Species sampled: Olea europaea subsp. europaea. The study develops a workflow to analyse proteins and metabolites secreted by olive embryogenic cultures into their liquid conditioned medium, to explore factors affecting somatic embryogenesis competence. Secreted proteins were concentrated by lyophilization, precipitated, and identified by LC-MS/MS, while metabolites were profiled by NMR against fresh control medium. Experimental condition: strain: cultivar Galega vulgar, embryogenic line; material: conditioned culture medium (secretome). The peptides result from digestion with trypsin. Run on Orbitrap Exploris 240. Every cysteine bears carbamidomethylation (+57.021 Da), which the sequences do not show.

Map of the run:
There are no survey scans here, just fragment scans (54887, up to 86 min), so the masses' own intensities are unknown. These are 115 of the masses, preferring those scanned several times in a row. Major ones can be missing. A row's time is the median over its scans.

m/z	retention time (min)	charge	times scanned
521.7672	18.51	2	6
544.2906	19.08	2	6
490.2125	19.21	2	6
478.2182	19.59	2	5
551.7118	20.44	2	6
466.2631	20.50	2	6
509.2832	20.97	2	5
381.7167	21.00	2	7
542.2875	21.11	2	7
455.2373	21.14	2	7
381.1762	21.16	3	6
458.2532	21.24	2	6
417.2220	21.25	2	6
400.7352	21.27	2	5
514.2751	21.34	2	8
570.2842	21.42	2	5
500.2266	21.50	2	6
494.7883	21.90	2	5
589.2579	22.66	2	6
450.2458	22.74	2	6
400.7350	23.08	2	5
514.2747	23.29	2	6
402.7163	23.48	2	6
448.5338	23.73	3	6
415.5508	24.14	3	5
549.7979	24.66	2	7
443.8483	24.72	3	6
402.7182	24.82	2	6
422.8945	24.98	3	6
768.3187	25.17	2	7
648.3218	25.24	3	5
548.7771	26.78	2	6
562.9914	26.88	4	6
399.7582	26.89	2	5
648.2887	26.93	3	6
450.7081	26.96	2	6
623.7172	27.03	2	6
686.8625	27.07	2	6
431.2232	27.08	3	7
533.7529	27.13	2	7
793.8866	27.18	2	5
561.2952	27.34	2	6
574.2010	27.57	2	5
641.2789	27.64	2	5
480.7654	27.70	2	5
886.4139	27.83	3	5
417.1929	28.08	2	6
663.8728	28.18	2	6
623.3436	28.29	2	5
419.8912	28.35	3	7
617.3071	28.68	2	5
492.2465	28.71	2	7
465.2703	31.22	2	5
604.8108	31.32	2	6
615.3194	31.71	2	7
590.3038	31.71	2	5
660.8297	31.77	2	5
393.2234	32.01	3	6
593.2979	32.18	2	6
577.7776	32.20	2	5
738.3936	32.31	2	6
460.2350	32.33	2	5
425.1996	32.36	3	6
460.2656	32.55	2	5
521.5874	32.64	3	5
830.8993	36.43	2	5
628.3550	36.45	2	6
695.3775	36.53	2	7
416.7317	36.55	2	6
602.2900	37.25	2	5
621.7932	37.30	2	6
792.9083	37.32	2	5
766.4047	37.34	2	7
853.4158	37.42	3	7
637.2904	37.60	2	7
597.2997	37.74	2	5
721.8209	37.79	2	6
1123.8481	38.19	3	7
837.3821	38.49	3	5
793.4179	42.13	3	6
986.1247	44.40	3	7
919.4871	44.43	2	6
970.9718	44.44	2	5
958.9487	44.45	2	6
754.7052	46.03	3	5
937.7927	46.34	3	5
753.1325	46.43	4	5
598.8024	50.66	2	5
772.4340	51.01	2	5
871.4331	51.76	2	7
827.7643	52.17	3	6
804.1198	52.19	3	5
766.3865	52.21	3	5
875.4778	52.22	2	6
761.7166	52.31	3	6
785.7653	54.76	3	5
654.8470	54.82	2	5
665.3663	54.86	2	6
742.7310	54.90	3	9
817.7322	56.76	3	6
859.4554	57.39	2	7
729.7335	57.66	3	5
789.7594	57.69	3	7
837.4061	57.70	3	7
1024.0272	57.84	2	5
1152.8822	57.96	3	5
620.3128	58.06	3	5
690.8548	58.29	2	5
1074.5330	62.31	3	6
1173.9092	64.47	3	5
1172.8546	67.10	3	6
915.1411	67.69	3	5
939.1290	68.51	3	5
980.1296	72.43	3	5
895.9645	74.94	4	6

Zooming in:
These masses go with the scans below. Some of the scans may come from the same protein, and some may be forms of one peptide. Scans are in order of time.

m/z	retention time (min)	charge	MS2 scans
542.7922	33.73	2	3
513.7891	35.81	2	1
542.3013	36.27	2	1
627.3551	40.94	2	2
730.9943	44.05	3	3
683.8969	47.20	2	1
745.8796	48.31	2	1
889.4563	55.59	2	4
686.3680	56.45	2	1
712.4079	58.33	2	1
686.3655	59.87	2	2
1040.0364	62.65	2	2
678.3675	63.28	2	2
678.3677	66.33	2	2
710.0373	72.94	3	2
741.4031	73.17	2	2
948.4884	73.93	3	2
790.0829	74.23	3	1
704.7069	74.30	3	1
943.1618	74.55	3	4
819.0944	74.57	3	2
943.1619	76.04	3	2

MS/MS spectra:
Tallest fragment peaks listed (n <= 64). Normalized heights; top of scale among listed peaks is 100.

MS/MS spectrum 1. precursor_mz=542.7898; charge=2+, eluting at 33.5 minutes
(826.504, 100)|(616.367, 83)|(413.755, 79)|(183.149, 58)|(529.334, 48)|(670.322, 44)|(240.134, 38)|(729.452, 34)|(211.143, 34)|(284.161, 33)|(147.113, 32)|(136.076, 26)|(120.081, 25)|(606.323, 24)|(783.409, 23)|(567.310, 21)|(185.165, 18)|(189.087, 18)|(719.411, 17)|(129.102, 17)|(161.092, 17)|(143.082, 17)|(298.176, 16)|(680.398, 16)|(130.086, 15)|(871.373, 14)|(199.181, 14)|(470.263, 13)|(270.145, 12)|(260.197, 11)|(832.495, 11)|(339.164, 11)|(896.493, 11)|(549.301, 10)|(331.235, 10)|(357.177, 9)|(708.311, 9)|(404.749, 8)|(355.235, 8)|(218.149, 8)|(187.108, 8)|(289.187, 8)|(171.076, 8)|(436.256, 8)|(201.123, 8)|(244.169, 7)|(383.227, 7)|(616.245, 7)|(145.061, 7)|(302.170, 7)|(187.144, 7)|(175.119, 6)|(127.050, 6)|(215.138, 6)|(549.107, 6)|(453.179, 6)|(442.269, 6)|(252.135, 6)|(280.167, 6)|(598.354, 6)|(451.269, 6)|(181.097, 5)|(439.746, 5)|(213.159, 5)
Matched peaks:
147.113	y1
218.149	y2
289.187	y3
436.256	y4
670.322	y6
783.409	y7
896.493	y8
189.087	b2
302.170	b3
129.102	y1-H2O
130.086	y1-NH3
201.123	y2-NH3
606.323	y6-CH4SO
719.411	y7-CH4SO
832.495	y8-CH4SO
439.746	y8-H2O++
171.076	b2-H2O
284.161	b3-H2O
161.092	a2
453.179	internal SM(ox)FA
120.081	imm(F)
ID: STLISM(ox)FAAK (firm)

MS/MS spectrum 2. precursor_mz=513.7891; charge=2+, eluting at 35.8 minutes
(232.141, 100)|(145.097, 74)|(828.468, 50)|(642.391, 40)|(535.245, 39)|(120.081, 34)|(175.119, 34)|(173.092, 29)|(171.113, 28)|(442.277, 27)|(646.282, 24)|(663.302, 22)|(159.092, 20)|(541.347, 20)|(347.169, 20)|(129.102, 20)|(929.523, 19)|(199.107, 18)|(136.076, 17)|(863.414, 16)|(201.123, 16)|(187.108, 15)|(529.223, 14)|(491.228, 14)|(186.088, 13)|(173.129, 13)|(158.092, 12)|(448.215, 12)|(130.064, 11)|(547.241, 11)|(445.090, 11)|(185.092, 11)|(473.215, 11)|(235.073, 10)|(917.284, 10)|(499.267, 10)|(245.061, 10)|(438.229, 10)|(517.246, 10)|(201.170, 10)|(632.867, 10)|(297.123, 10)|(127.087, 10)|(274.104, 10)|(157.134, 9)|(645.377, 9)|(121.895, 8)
Matched peaks:
175.119	y1
232.141	y2
442.277	y4
541.347	y5
642.391	y6
828.468	y7
929.523	y8
199.107	b2
158.092	y1-NH3
171.113	a2
159.092	imm(W)
ID: PTWTVPLGR (firm)

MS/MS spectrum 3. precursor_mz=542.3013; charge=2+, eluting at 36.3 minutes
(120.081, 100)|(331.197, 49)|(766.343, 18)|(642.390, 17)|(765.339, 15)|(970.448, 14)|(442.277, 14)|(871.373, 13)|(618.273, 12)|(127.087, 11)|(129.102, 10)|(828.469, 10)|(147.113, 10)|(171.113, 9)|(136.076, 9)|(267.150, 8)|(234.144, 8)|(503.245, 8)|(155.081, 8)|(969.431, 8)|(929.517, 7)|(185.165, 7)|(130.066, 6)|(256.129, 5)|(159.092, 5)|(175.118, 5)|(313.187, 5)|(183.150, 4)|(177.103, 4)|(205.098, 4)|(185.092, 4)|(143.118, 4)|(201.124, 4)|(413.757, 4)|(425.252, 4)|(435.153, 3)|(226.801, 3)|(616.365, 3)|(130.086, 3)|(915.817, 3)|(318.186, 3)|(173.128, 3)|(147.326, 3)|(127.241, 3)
Relative to scan 2, this peptide measures about 57.02 Da heavier. Recurring here: that scan's y1, y4, y6, y7 and y8. Shifted by that mass: that scan's b2 to 256.129 (b3 here).
Matched peaks:
175.118	y1
442.277	y4
642.390	y6
828.469	y7
929.517	y8
155.081	b2
256.129	b3
425.252	y4-NH3
313.187	y6-NH3++
127.087	a2
159.092	imm(W)
ID: GPTWTVPLGR (firm)

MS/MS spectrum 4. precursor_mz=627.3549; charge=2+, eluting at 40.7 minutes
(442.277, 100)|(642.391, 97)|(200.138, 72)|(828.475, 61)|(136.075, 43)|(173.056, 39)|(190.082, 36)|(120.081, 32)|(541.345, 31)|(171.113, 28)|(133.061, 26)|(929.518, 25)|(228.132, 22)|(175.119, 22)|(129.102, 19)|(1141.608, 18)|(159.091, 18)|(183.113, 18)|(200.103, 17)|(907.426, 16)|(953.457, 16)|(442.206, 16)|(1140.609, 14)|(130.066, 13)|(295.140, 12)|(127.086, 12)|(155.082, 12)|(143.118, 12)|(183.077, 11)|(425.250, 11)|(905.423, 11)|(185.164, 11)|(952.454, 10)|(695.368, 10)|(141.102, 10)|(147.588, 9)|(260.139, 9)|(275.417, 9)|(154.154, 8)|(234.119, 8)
Against scan 3, this peptide measures about 170.11 Da heavier. The peaks in common include scan 3's y1, y4, y6, y7 and y8.
Matched peaks:
175.119	y1
442.277	y4
541.345	y5
642.391	y6
828.475	y7
929.518	y8
1140.609	y11
171.113	b2
228.132	b3
425.250	y4-NH3
143.118	a2
200.138	a3
127.086	internal GP-CO
155.082	internal GP
442.206	internal GPTW
159.091	imm(W)
1141.608	y11 isotope
ID: LGGPTWTVPLGR (firm)

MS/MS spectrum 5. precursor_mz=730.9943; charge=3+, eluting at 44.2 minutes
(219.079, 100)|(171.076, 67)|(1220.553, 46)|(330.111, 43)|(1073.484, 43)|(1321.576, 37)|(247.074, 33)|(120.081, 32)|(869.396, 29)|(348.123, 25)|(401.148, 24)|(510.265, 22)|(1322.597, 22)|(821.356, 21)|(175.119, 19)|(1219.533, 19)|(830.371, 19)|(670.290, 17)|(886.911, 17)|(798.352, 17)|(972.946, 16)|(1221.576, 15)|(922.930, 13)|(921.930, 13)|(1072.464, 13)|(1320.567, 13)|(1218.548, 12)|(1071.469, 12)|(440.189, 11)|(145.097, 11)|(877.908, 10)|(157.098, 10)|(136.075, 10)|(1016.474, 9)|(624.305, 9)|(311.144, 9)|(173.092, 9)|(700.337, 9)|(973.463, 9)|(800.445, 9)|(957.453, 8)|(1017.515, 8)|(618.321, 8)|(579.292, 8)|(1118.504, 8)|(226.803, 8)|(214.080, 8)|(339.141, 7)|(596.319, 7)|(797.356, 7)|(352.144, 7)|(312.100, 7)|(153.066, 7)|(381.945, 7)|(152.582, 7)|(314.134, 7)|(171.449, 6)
Matched peaks:
175.119	y1
510.265	y4
670.290	y5
798.352	y6
869.396	y7
1016.474	y8
1073.484	y9
1220.553	y10
1321.576	y11
830.371	y15++
886.911	y16++
972.946	y18++
247.074	b2
348.123	b3
1118.504	b11
1322.597	b13
821.356	y15-H2O++
877.908	y16-H2O++
330.111	b3-H2O
401.148	b4-H2O
219.079	a2
145.097	internal TA-CO
173.092	internal TA
339.141	internal SGGH
120.081	imm(F)
ID: DMTALSGGHTFGFAQCSTFR (firm)

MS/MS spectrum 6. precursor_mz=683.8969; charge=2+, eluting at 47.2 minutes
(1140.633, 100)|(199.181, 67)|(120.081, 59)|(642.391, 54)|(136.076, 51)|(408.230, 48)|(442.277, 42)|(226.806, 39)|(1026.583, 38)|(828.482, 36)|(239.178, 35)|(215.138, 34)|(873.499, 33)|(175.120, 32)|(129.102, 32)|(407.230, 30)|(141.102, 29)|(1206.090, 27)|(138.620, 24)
Compared with scan 4, the neutral mass is about 113.08 Da heavier. Recurring here: scan 4's y1, y4, y6, y7 and y11.
Matched peaks:
175.120	y1
442.277	y4
642.391	y6
828.482	y7
1026.583	y9
1140.633	y11
199.181	a2
ID: LLGGPTWTVPLGR (firm)

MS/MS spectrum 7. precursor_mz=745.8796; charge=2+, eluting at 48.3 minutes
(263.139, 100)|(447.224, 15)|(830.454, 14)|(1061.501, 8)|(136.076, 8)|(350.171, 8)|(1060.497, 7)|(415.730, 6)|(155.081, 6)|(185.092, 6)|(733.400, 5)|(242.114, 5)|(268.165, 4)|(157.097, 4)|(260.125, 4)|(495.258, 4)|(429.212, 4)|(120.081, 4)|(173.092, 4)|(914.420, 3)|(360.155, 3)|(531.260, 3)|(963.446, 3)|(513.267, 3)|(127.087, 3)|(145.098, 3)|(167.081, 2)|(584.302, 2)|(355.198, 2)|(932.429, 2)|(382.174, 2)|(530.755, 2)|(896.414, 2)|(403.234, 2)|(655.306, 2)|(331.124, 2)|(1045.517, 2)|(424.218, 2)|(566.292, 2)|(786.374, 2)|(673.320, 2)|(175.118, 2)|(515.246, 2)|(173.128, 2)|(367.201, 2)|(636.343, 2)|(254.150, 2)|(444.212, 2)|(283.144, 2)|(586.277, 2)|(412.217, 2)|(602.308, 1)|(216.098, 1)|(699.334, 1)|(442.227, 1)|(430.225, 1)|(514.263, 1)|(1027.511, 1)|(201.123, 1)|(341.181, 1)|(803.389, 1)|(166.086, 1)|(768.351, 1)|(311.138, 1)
Matched peaks:
166.086	y1
263.139	y2
350.171	y3
447.224	y4
173.092	b2
260.125	b3
602.308	b7
803.389	b9
429.212	y4-H2O
155.081	b2-H2O
242.114	b3-H2O
355.198	b4-H2O
442.227	b5-H2O
513.267	b6-H2O
584.302	b7-H2O
699.334	b8-NH3
914.420	b10-NH3
1027.511	b11-NH3
145.098	a2
157.097	internal PS-CO
167.081	internal PS-H2O
173.128	internal SL-CO
185.092	internal PS
201.123	internal SL
216.098	internal SQ
120.081	imm(F)
ID: TASLSAANSQIPSPF (firm)

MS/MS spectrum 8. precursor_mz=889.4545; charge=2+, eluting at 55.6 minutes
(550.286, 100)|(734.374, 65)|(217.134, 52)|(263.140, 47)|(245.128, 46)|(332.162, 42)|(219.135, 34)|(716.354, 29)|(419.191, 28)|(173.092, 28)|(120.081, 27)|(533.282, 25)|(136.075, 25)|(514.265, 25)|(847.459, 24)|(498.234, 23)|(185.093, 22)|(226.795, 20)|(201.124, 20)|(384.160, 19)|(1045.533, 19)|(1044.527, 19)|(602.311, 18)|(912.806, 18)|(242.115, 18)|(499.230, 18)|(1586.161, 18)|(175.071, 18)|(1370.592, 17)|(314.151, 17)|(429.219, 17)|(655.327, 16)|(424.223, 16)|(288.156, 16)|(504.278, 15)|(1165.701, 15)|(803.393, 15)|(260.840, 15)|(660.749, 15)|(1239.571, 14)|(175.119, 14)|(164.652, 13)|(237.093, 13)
Against scan 7, this peptide measures about 287.15 Da heavier. Shared peaks include scan 7's b2, b7 and b9. Shifted by that mass: that scan's y2 to 550.286 (y5 here), y4 to 734.374 (y7 here).
Matched peaks:
219.135	y2
550.286	y5
734.374	y7
847.459	y8
173.092	b2
602.311	b7
716.354	b8
803.393	b9
1044.527	b11
201.124	y2-H2O
288.156	y3-H2O
1045.533	y10-NH3
242.115	b3-H2O
175.071	internal SS
185.093	internal PS
217.134	internal PF-CO
245.128	internal PF
314.151	internal SPF-H2O
332.162	internal SPF
419.191	internal SPFS
120.081	imm(F)
ID: TASLSAANSQIPSPFSSL (good)

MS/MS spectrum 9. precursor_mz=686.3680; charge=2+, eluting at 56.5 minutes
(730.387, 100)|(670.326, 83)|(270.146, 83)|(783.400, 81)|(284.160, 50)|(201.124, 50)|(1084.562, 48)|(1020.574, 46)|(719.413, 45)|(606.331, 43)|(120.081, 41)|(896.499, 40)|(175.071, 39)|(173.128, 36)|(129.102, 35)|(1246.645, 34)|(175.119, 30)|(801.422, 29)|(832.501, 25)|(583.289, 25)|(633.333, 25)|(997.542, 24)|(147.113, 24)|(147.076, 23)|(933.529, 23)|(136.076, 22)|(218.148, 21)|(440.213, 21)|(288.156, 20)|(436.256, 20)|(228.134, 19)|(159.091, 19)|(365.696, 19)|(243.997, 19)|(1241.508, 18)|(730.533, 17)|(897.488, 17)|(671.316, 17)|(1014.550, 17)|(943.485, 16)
Relative to scan 1, the neutral mass is about 287.16 Da heavier. The peaks in common include that scan's y1, y2, y4, y6, y7 and y8.
Matched peaks:
147.113	y1
218.148	y2
436.256	y4
583.289	y5
670.326	y6
783.400	y7
896.499	y8
997.542	y9
1084.562	y10
175.071	b2
288.156	b3
129.102	y1-H2O
201.124	y2-NH3
719.413	y7-CH4SO
1020.574	y10-CH4SO
270.146	b3-H2O
147.076	a2
120.081	imm(F)
ID: SSLSTLISM(ox)FAAK (firm)

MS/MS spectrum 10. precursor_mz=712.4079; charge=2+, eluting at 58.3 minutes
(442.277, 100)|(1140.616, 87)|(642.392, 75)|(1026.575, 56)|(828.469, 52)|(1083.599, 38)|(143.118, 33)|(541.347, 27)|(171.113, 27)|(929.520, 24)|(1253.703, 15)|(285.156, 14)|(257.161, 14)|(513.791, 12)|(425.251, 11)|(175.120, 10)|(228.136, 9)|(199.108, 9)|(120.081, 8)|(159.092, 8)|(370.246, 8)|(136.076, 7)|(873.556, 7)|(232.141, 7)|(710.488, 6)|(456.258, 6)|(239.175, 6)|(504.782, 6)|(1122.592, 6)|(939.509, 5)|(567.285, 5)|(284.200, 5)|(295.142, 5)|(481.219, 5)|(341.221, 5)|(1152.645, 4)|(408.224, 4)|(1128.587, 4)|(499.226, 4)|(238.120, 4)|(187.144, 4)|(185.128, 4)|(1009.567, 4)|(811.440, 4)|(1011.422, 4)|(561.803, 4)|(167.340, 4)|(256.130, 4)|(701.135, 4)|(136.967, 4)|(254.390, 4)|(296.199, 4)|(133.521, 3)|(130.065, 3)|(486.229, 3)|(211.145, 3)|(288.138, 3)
Relative to scan 6, the neutral mass is about 57.02 Da heavier. Shared peaks include that scan's y1, y4, y6, y7, y9 and y11.
Matched peaks:
175.120	y1
232.141	y2
442.277	y4
541.347	y5
642.392	y6
828.469	y7
929.520	y8
1026.575	y9
513.791	y9++
1083.599	y10
1140.616	y11
1253.703	y12
171.113	b2
284.200	b3
341.221	b4
425.251	y4-NH3
811.440	y7-NH3
456.258	y8-H2O++
504.782	y9-H2O++
561.803	y11-H2O++
143.118	a2
199.108	internal PT
211.145	internal PL
228.136	internal LGG
238.120	internal GPT-H2O
256.130	internal GPT
159.092	imm(W)
ID: GLLGGPTWTVPLGR (firm)

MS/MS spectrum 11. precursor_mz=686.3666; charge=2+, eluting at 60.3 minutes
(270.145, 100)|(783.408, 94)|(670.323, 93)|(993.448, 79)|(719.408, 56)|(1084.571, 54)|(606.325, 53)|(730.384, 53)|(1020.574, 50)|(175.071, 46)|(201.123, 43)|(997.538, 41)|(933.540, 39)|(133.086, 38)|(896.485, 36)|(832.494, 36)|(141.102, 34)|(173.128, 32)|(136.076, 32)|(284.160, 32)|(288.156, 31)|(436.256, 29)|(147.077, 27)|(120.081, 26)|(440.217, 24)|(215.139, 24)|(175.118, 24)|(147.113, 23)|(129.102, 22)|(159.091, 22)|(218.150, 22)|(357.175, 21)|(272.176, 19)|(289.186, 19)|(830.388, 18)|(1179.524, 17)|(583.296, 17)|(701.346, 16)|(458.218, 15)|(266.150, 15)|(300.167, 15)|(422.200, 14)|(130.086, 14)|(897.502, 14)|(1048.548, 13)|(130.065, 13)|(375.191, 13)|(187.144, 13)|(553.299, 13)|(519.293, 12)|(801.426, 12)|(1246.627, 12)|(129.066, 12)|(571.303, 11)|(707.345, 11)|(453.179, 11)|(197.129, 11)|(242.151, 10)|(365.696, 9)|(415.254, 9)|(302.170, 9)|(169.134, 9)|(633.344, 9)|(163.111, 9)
The same precursor as scan 9, but 4 min later. Recurring here: scan 9's y2, y4, y5, y6, y7, y8, y9 and y10.
Matched peaks:
147.113	y1
218.150	y2
289.186	y3
436.256	y4
583.296	y5
670.323	y6
783.408	y7
896.485	y8
997.538	y9
1084.571	y10
175.071	b2
288.156	b3
375.191	b4
129.102	y1-H2O
130.086	y1-NH3
201.123	y2-NH3
519.293	y5-CH4SO
606.325	y6-CH4SO
719.408	y7-CH4SO
832.494	y8-CH4SO
933.540	y9-CH4SO
1020.574	y10-CH4SO
270.145	b3-H2O
357.175	b4-H2O
147.077	a2
187.144	internal TL-CO
197.129	internal TL-H2O
215.139	internal TL
284.160	internal LST-H2O
302.170	internal LST
415.254	internal LSTL
453.179	internal SM(ox)FA
120.081	imm(F)
ID: SSLSTLISM(ox)FAAK (firm)

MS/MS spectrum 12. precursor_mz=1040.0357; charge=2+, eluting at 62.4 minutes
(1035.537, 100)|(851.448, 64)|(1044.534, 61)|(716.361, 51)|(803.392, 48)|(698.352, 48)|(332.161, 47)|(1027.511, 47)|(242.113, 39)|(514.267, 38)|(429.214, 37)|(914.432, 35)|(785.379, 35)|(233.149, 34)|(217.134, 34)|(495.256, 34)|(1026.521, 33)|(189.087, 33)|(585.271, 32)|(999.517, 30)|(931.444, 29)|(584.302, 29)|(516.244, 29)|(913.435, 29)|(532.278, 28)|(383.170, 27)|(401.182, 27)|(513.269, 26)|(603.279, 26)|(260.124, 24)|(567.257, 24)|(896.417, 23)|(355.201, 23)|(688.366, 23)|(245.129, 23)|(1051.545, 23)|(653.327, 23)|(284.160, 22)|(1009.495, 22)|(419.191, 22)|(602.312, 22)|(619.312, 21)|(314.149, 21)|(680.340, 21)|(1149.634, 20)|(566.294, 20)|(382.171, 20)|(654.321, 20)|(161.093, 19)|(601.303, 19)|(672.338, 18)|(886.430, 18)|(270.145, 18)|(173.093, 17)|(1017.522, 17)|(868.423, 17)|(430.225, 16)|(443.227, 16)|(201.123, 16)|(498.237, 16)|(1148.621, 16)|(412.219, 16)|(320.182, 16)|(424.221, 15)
Against scan 8, the neutral mass is about 301.16 Da heavier. The peaks in common include scan 8's b2, b7, b8, b9 and b11. Moved by the same mass: scan 8's y5 to 851.448 (y8 here), y7 to 1035.537 (y10 here), y8 to 1148.621 (y11 here).
Matched peaks:
233.149	y2
320.182	y3
851.448	y8
1035.537	y10
1148.621	y11
173.093	b2
260.124	b3
602.312	b7
716.361	b8
803.392	b9
931.444	b10
1044.534	b11
1017.522	y10-H2O
242.113	b3-H2O
355.201	b4-H2O
513.269	b6-H2O
584.302	b7-H2O
698.352	b8-H2O
785.379	b9-H2O
913.435	b10-H2O
914.432	b10-NH3
1026.521	b11-H2O
1027.511	b11-NH3
688.366	a8
161.093	internal ST-CO
189.087	internal ST
201.123	internal SL
217.134	internal PF-CO
245.129	internal PF
314.149	internal SPF-H2O
332.161	internal SPF
419.191	internal SPFS
429.214	internal PSPF
443.227	internal NSQI
516.244	internal PSPFS
532.278	internal PFSSL
603.279	internal PSPFSS
619.312	internal PFSSLS
1149.634	y11 isotope
ID: TASLSAANSQIPSPFSSLSTL (firm)

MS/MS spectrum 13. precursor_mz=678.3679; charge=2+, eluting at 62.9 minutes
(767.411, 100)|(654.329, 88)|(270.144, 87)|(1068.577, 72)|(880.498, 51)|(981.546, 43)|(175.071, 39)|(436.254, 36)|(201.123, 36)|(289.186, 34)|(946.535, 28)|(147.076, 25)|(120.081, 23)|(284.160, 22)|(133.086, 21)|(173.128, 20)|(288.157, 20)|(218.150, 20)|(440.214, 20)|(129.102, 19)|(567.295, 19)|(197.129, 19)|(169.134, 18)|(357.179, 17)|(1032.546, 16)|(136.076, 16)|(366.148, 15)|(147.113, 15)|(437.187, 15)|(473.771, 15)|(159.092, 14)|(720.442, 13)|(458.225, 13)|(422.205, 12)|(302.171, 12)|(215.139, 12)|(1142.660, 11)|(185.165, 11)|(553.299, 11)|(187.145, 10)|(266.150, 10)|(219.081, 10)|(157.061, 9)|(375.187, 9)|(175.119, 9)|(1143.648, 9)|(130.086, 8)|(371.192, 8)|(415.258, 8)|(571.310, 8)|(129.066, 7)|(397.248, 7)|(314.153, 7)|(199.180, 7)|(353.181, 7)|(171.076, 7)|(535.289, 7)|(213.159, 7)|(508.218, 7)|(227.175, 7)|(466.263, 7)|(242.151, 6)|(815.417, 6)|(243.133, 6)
Compared with scan 11, this peptide measures about 16.00 Da lighter. The peaks in common include scan 11's b2, b3, b4, y1, y2, y3 and y4. Moved by the same mass: that scan's y5 to 567.295, y6 to 654.329, y7 to 767.411, y8 to 880.498, y9 to 981.546.
Matched peaks:
147.113	y1
218.150	y2
289.186	y3
436.254	y4
567.295	y5
654.329	y6
767.411	y7
880.498	y8
981.546	y9
1068.577	y10
175.071	b2
288.157	b3
375.187	b4
129.102	y1-H2O
130.086	y1-NH3
201.123	y2-NH3
157.061	b2-H2O
270.144	b3-H2O
357.179	b4-H2O
458.225	b5-H2O
571.310	b6-H2O
147.076	a2
187.145	internal TL-CO
197.129	internal TL-H2O
199.180	internal LI-CO
215.139	internal TL
219.081	internal SM
227.175	internal LI
284.160	internal LST-H2O
302.171	internal LST
366.148	internal SMF
415.258	internal LSTL
437.187	internal SMFA
120.081	imm(F)
ID: SSLSTLISMFAAK (firm)

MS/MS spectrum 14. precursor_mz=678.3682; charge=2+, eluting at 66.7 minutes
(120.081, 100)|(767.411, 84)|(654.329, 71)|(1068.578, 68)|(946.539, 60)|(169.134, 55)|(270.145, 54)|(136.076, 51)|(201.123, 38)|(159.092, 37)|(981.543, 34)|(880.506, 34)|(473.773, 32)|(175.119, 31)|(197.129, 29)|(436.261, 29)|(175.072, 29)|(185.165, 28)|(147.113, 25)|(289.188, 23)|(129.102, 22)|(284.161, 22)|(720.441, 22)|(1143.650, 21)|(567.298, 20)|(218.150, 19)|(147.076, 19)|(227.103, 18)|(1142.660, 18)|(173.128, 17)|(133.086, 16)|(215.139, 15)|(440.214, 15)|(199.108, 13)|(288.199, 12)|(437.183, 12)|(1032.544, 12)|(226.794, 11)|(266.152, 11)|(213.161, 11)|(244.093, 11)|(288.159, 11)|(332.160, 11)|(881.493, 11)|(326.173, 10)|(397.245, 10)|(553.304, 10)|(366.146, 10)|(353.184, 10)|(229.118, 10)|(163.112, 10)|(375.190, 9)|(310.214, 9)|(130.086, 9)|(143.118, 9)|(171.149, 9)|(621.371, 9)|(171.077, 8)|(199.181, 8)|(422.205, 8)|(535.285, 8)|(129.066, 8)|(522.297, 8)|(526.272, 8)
The same precursor as scan 13, but 4 min later. Recurring here: scan 13's y3, y4, y5, y6, y7, y8, y9 and y10.
Matched peaks:
147.113	y1
218.150	y2
289.188	y3
436.261	y4
567.298	y5
654.329	y6
767.411	y7
880.506	y8
981.543	y9
1068.578	y10
175.072	b2
288.159	b3
375.190	b4
129.102	y1-H2O
130.086	y1-NH3
201.123	y2-NH3
270.145	b3-H2O
147.076	a2
197.129	internal TL-H2O
215.139	internal TL
366.146	internal SMF
437.183	internal SMFA
120.081	imm(F)
ID: SSLSTLISMFAAK (firm)

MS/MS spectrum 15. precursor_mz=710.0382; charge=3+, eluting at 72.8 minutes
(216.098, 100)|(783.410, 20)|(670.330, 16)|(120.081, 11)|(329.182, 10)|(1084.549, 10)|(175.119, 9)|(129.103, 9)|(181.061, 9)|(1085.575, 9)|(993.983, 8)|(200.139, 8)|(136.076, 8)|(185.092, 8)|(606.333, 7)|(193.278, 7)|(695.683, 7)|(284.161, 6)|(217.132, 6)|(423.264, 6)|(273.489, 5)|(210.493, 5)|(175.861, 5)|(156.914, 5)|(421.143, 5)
Matched peaks:
670.330	y6
783.410	y7
216.098	b2
329.182	b3
129.103	y1-H2O
200.139	y2-H2O
185.092	internal PS
120.081	imm(F)
ID: SQIPSPFSSLSTLISM(ox)FAAK (tentative)

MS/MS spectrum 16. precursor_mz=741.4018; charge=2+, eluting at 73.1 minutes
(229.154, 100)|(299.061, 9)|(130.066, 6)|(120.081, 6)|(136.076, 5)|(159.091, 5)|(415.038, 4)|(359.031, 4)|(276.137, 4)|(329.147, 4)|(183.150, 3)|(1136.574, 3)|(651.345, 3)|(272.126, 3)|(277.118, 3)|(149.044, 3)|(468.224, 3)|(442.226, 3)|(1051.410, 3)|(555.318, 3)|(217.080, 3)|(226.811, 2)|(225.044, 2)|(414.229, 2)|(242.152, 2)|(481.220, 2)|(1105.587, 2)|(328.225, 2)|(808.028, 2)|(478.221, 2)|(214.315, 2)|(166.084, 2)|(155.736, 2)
Matched peaks:
229.154	y2
328.225	y3
272.126	b3
329.147	b4
442.226	b5
555.318	b6
651.345	b8-H2O
1136.574	b12-H2O
159.091	imm(W)
ID: DGVGLLGGPTWTVPL (good)

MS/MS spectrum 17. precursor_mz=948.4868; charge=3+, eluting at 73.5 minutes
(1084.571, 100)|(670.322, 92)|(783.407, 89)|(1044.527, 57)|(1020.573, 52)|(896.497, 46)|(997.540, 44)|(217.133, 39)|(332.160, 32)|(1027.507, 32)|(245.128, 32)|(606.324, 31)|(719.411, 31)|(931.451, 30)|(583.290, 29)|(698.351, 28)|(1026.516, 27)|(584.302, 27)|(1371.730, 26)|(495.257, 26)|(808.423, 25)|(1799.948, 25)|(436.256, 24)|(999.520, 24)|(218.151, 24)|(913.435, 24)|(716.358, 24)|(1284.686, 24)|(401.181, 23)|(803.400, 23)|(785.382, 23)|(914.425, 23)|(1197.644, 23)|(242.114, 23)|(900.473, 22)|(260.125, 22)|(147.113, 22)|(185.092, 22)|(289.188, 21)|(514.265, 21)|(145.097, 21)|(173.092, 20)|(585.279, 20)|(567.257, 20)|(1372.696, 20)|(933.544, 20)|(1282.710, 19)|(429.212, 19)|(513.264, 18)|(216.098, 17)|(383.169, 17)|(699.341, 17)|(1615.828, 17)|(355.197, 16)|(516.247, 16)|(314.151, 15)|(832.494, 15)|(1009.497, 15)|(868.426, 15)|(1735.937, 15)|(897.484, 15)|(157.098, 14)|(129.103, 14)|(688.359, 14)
Relative to scan 9, this peptide measures about 1471.72 Da heavier. Recurring here: scan 9's y2, y4, y5, y6, y7, y8, y9 and y10.
Matched peaks:
147.113	y1
218.151	y2
289.188	y3
145.097	y3++
436.256	y4
583.290	y5
670.322	y6
783.407	y7
896.497	y8
997.540	y9
1084.571	y10
1197.644	y11
1284.686	y12
1371.730	y13
1615.828	y15
808.423	y15++
900.473	y17++
173.092	b2
260.125	b3
716.358	b8
931.451	b10
1044.527	b11
129.103	y1-H2O
606.324	y6-CH4SO
719.411	y7-CH4SO
832.494	y8-CH4SO
933.544	y9-CH4SO
1020.573	y10-CH4SO
1735.937	y17-CH4SO
242.114	b3-H2O
355.197	b4-H2O
513.264	b6-H2O
584.302	b7-H2O
698.351	b8-H2O
785.382	b9-H2O
913.435	b10-H2O
914.425	b10-NH3
1026.516	b11-H2O
1027.507	b11-NH3
688.359	a8
157.098	internal PS-CO
185.092	internal PS
216.098	internal SQ
217.133	internal PF-CO
245.128	internal PF
314.151	internal SPF-H2O
332.160	internal SPF
401.181	internal ANSQ
429.212	internal PSPF
516.247	internal PSPFS
ID: TASLSAANSQIPSPFSSLSTLISM(ox)FAAK (firm)

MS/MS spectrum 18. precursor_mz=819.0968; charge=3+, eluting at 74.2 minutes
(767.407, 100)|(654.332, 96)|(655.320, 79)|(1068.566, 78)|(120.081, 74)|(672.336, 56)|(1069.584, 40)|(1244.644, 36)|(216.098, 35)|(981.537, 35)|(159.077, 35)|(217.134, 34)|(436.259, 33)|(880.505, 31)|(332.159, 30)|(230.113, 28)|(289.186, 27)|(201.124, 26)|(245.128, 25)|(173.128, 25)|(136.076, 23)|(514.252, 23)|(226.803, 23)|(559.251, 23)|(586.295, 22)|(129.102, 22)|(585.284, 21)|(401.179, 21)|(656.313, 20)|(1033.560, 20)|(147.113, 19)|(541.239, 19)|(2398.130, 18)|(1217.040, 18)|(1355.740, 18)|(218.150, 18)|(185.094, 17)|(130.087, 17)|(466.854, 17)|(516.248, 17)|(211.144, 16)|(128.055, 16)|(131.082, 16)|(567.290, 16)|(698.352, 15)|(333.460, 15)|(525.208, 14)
Compared with scan 14, this peptide measures about 1099.55 Da heavier. Recurring here: that scan's y3, y4, y5, y6, y7, y8, y9 and y10.
Matched peaks:
147.113	y1
218.150	y2
289.186	y3
436.259	y4
567.290	y5
654.332	y6
767.407	y7
880.505	y8
981.537	y9
1068.566	y10
1355.740	y13
159.077	b2
230.113	b3
559.251	b6
672.336	b7
129.102	y1-H2O
130.087	y1-NH3
201.124	y2-NH3
541.239	b6-H2O
131.082	a2
185.094	internal PS
211.144	internal IP
216.098	internal SQ
217.134	internal PF-CO
245.128	internal PF
332.159	internal SPF
401.179	internal ANSQ
516.248	internal PSPFS
120.081	imm(F)
ID: SAANSQIPSPFSSLSTLISMFAAK (firm)

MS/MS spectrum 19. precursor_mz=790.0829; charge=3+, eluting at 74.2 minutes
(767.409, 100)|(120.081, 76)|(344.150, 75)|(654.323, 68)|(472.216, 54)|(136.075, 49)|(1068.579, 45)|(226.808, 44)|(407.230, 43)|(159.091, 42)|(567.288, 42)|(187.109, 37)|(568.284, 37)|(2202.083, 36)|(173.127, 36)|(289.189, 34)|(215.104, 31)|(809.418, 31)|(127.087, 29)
Relative to scan 18, the neutral mass is about 87.04 Da lighter. The peaks in common include scan 18's y3, y5, y6, y7 and y10. Shifted by that mass: that scan's b6 to 472.216 (b5 here).
Matched peaks:
289.189	y3
567.288	y5
654.323	y6
767.409	y7
1068.579	y10
344.150	b4
472.216	b5
120.081	imm(F)
ID: AANSQIPSPFSSLSTLISMFAAK (good)

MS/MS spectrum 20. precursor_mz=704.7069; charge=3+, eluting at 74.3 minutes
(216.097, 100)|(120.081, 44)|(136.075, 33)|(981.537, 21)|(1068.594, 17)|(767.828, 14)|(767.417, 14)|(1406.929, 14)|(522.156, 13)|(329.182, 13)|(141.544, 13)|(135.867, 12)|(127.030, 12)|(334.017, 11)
Against scan 14, the neutral mass is about 756.38 Da heavier. Recurring here: that scan's y7, y9 and y10.
Matched peaks:
767.417	y7
981.537	y9
1068.594	y10
216.097	b2
329.182	b3
120.081	imm(F)
ID: SQIPSPFSSLSTLISMFAAK (good)

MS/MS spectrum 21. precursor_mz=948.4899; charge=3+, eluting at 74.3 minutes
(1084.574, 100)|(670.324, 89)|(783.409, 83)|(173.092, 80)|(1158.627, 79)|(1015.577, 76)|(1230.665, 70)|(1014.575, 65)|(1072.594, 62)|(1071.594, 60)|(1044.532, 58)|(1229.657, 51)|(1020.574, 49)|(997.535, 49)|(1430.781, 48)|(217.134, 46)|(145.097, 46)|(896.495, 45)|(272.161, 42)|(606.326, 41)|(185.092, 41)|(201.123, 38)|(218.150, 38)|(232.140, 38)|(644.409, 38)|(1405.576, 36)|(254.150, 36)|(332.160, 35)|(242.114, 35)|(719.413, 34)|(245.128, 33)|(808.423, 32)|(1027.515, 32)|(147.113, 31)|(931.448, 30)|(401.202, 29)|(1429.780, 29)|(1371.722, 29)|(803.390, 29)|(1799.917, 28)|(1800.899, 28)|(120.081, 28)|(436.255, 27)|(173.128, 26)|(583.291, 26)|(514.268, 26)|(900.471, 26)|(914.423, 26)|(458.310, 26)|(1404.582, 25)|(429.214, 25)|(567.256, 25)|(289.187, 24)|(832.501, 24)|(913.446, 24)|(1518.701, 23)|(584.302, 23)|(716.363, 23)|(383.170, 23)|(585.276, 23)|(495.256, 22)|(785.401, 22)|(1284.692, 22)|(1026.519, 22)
Same precursor as scan 17. Recurring here: that scan's y7, y8, y9, y10, y12, y13, y15++ and y17++.
Matched peaks:
147.113	y1
218.150	y2
289.187	y3
145.097	y3++
436.255	y4
583.291	y5
670.324	y6
783.409	y7
896.495	y8
997.535	y9
1084.574	y10
1284.692	y12
1371.722	y13
808.423	y15++
1799.917	y17
900.471	y17++
173.092	b2
716.363	b8
803.390	b9
931.448	b10
1044.532	b11
201.123	y2-NH3
272.161	y3-NH3
606.326	y6-CH4SO
719.413	y7-CH4SO
1020.574	y10-CH4SO
242.114	b3-H2O
584.302	b7-H2O
913.446	b10-H2O
914.423	b10-NH3
1026.519	b11-H2O
1027.515	b11-NH3
185.092	internal PS
217.134	internal PF-CO
245.128	internal PF
332.160	internal SPF
429.214	internal PSPF
120.081	imm(F)
ID: TASLSAANSQIPSPFSSLSTLISM(ox)FAAK (firm)

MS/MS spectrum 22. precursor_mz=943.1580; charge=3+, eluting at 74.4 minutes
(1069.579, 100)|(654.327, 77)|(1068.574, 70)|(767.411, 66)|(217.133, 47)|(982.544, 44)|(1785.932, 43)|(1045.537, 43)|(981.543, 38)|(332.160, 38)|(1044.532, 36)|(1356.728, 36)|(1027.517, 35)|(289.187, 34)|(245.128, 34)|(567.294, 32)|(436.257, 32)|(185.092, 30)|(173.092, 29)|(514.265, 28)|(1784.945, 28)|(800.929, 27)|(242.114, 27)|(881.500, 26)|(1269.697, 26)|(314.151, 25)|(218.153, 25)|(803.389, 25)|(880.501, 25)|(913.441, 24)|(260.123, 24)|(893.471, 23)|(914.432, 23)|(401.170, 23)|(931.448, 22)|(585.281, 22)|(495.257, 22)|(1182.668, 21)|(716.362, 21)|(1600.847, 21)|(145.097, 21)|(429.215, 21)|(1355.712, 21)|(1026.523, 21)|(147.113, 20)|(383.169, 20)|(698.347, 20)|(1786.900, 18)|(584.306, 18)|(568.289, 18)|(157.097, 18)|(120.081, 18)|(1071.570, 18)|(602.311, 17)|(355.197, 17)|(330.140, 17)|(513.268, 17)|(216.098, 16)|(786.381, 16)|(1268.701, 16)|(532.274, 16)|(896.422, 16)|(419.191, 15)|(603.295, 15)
Relative to scan 17, this peptide measures about 15.99 Da lighter. The peaks in common include that scan's b8, b10, b11, y1, y2, y3, y3++ and y4. Moved by the same mass: scan 17's y5 to 567.294, y6 to 654.327, y7 to 767.411, y8 to 880.501, y9 to 981.543.
Matched peaks:
147.113	y1
218.153	y2
289.187	y3
145.097	y3++
436.257	y4
567.294	y5
654.327	y6
767.411	y7
880.501	y8
981.543	y9
1068.574	y10
1268.701	y12
1355.712	y13
173.092	b2
260.123	b3
602.311	b7
716.362	b8
803.389	b9
931.448	b10
1044.532	b11
242.114	b3-H2O
355.197	b4-H2O
513.268	b6-H2O
584.306	b7-H2O
698.347	b8-H2O
913.441	b10-H2O
914.432	b10-NH3
1026.523	b11-H2O
1027.517	b11-NH3
157.097	internal PS-CO
185.092	internal PS
216.098	internal SQ
217.133	internal PF-CO
245.128	internal PF
314.151	internal SPF-H2O
330.140	internal NSQ
332.160	internal SPF
419.191	internal SPFS
429.215	internal PSPF
532.274	internal PFSSL
120.081	imm(F)
881.500	y8 isotope
982.544	y9 isotope
1045.537	b11 isotope
ID: TASLSAANSQIPSPFSSLSTLISMFAAK (firm)

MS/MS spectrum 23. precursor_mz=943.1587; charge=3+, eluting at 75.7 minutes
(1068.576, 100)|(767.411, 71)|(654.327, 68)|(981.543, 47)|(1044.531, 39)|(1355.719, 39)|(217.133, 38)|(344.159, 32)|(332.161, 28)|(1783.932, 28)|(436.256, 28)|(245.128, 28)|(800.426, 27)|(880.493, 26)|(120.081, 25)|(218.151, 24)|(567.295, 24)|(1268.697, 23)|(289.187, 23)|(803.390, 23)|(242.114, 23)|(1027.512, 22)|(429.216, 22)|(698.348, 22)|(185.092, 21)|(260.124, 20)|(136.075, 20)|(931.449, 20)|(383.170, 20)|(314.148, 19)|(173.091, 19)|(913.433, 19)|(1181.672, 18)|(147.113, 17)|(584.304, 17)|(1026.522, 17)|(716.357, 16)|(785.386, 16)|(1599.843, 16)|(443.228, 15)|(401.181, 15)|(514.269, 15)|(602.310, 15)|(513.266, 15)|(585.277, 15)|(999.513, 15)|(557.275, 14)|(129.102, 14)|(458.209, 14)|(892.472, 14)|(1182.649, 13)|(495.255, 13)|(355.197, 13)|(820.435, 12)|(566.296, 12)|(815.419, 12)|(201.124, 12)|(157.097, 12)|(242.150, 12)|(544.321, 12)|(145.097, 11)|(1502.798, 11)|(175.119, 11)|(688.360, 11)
Same precursor as scan 22. Recurring here: scan 22's y5, y6, y7, y8, y9, y10, y12 and y13.
Matched peaks:
147.113	y1
218.151	y2
289.187	y3
145.097	y3++
436.256	y4
567.295	y5
654.327	y6
767.411	y7
880.493	y8
981.543	y9
1068.576	y10
1268.697	y12
1355.719	y13
1502.798	y14
1599.843	y15
800.426	y15++
1783.932	y17
892.472	y17++
173.091	b2
260.124	b3
602.310	b7
716.357	b8
803.390	b9
931.449	b10
1044.531	b11
129.102	y1-H2O
201.124	y2-NH3
242.114	b3-H2O
355.197	b4-H2O
513.266	b6-H2O
584.304	b7-H2O
698.348	b8-H2O
785.386	b9-H2O
913.433	b10-H2O
1026.522	b11-H2O
1027.512	b11-NH3
688.360	a8
157.097	internal PS-CO
185.092	internal PS
217.133	internal PF-CO
242.150	internal QI
245.128	internal PF
314.148	internal SPF-H2O
332.161	internal SPF
344.159	internal SAAN
401.181	internal ANSQ
429.216	internal PSPF
443.228	internal NSQI
120.081	imm(F)
ID: TASLSAANSQIPSPFSSLSTLISMFAAK (firm)

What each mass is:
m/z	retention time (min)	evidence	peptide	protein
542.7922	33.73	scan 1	STLISM(ox)FAAK	Peroxidase (A0A8S0QYF1)
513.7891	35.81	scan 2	PTWTVPLGR	Peroxidase (A0A8S0QYF1)
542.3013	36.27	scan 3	GPTWTVPLGR	Peroxidase (A0A8S0QYF1)
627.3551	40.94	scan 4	LGGPTWTVPLGR	Peroxidase (A0A8S0QYF1)
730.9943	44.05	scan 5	DMTALSGGHTFGFAQCSTFR	Peroxidase (A0A8S0QYF1)
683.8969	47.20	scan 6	LLGGPTWTVPLGR	Peroxidase (A0A8S0QYF1)
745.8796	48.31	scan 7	TASLSAANSQIPSPF	Peroxidase (A0A8S0QYF1)
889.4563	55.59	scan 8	TASLSAANSQIPSPFSSL	Peroxidase (A0A8S0QYF1)
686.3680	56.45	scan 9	SSLSTLISM(ox)FAAK	Peroxidase (A0A8S0QYF1)
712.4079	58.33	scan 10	GLLGGPTWTVPLGR	Peroxidase (A0A8S0QYF1)
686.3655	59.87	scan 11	SSLSTLISM(ox)FAAK	Peroxidase (A0A8S0QYF1)
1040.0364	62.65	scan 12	TASLSAANSQIPSPFSSLSTL	Peroxidase (A0A8S0QYF1)
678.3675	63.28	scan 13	SSLSTLISMFAAK	Peroxidase (A0A8S0QYF1)
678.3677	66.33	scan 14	SSLSTLISMFAAK	Peroxidase (A0A8S0QYF1)
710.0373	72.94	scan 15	SQIPSPFSSLSTLISM(ox)FAAK (uncertain)	Peroxidase (A0A8S0QYF1), if the peptide is right
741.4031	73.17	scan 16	DGVGLLGGPTWTVPL	Peroxidase (A0A8S0QYF1)
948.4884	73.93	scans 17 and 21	TASLSAANSQIPSPFSSLSTLISM(ox)FAAK	Peroxidase (A0A8S0QYF1)
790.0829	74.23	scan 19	AANSQIPSPFSSLSTLISMFAAK	Peroxidase (A0A8S0QYF1)
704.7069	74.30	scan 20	SQIPSPFSSLSTLISMFAAK	Peroxidase (A0A8S0QYF1)
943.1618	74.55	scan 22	TASLSAANSQIPSPFSSLSTLISMFAAK	Peroxidase (A0A8S0QYF1)
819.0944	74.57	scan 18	SAANSQIPSPFSSLSTLISMFAAK	Peroxidase (A0A8S0QYF1)
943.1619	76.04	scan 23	TASLSAANSQIPSPFSSLSTLISMFAAK	Peroxidase (A0A8S0QYF1)

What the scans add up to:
- Scans 1, 2, 3, 4, 5, 6, 7, 8, 9, 10, 11, 12, 13, 14, 16, 17, 18, 19, 20, 21, 22 and 23: 16 peptides of Peroxidase (OLEA9_A000398, A0A8S0QYF1). These scans cover residues 130-146, 151-178 and 184-203 of its 317 residues. Scan 15 may belong here too.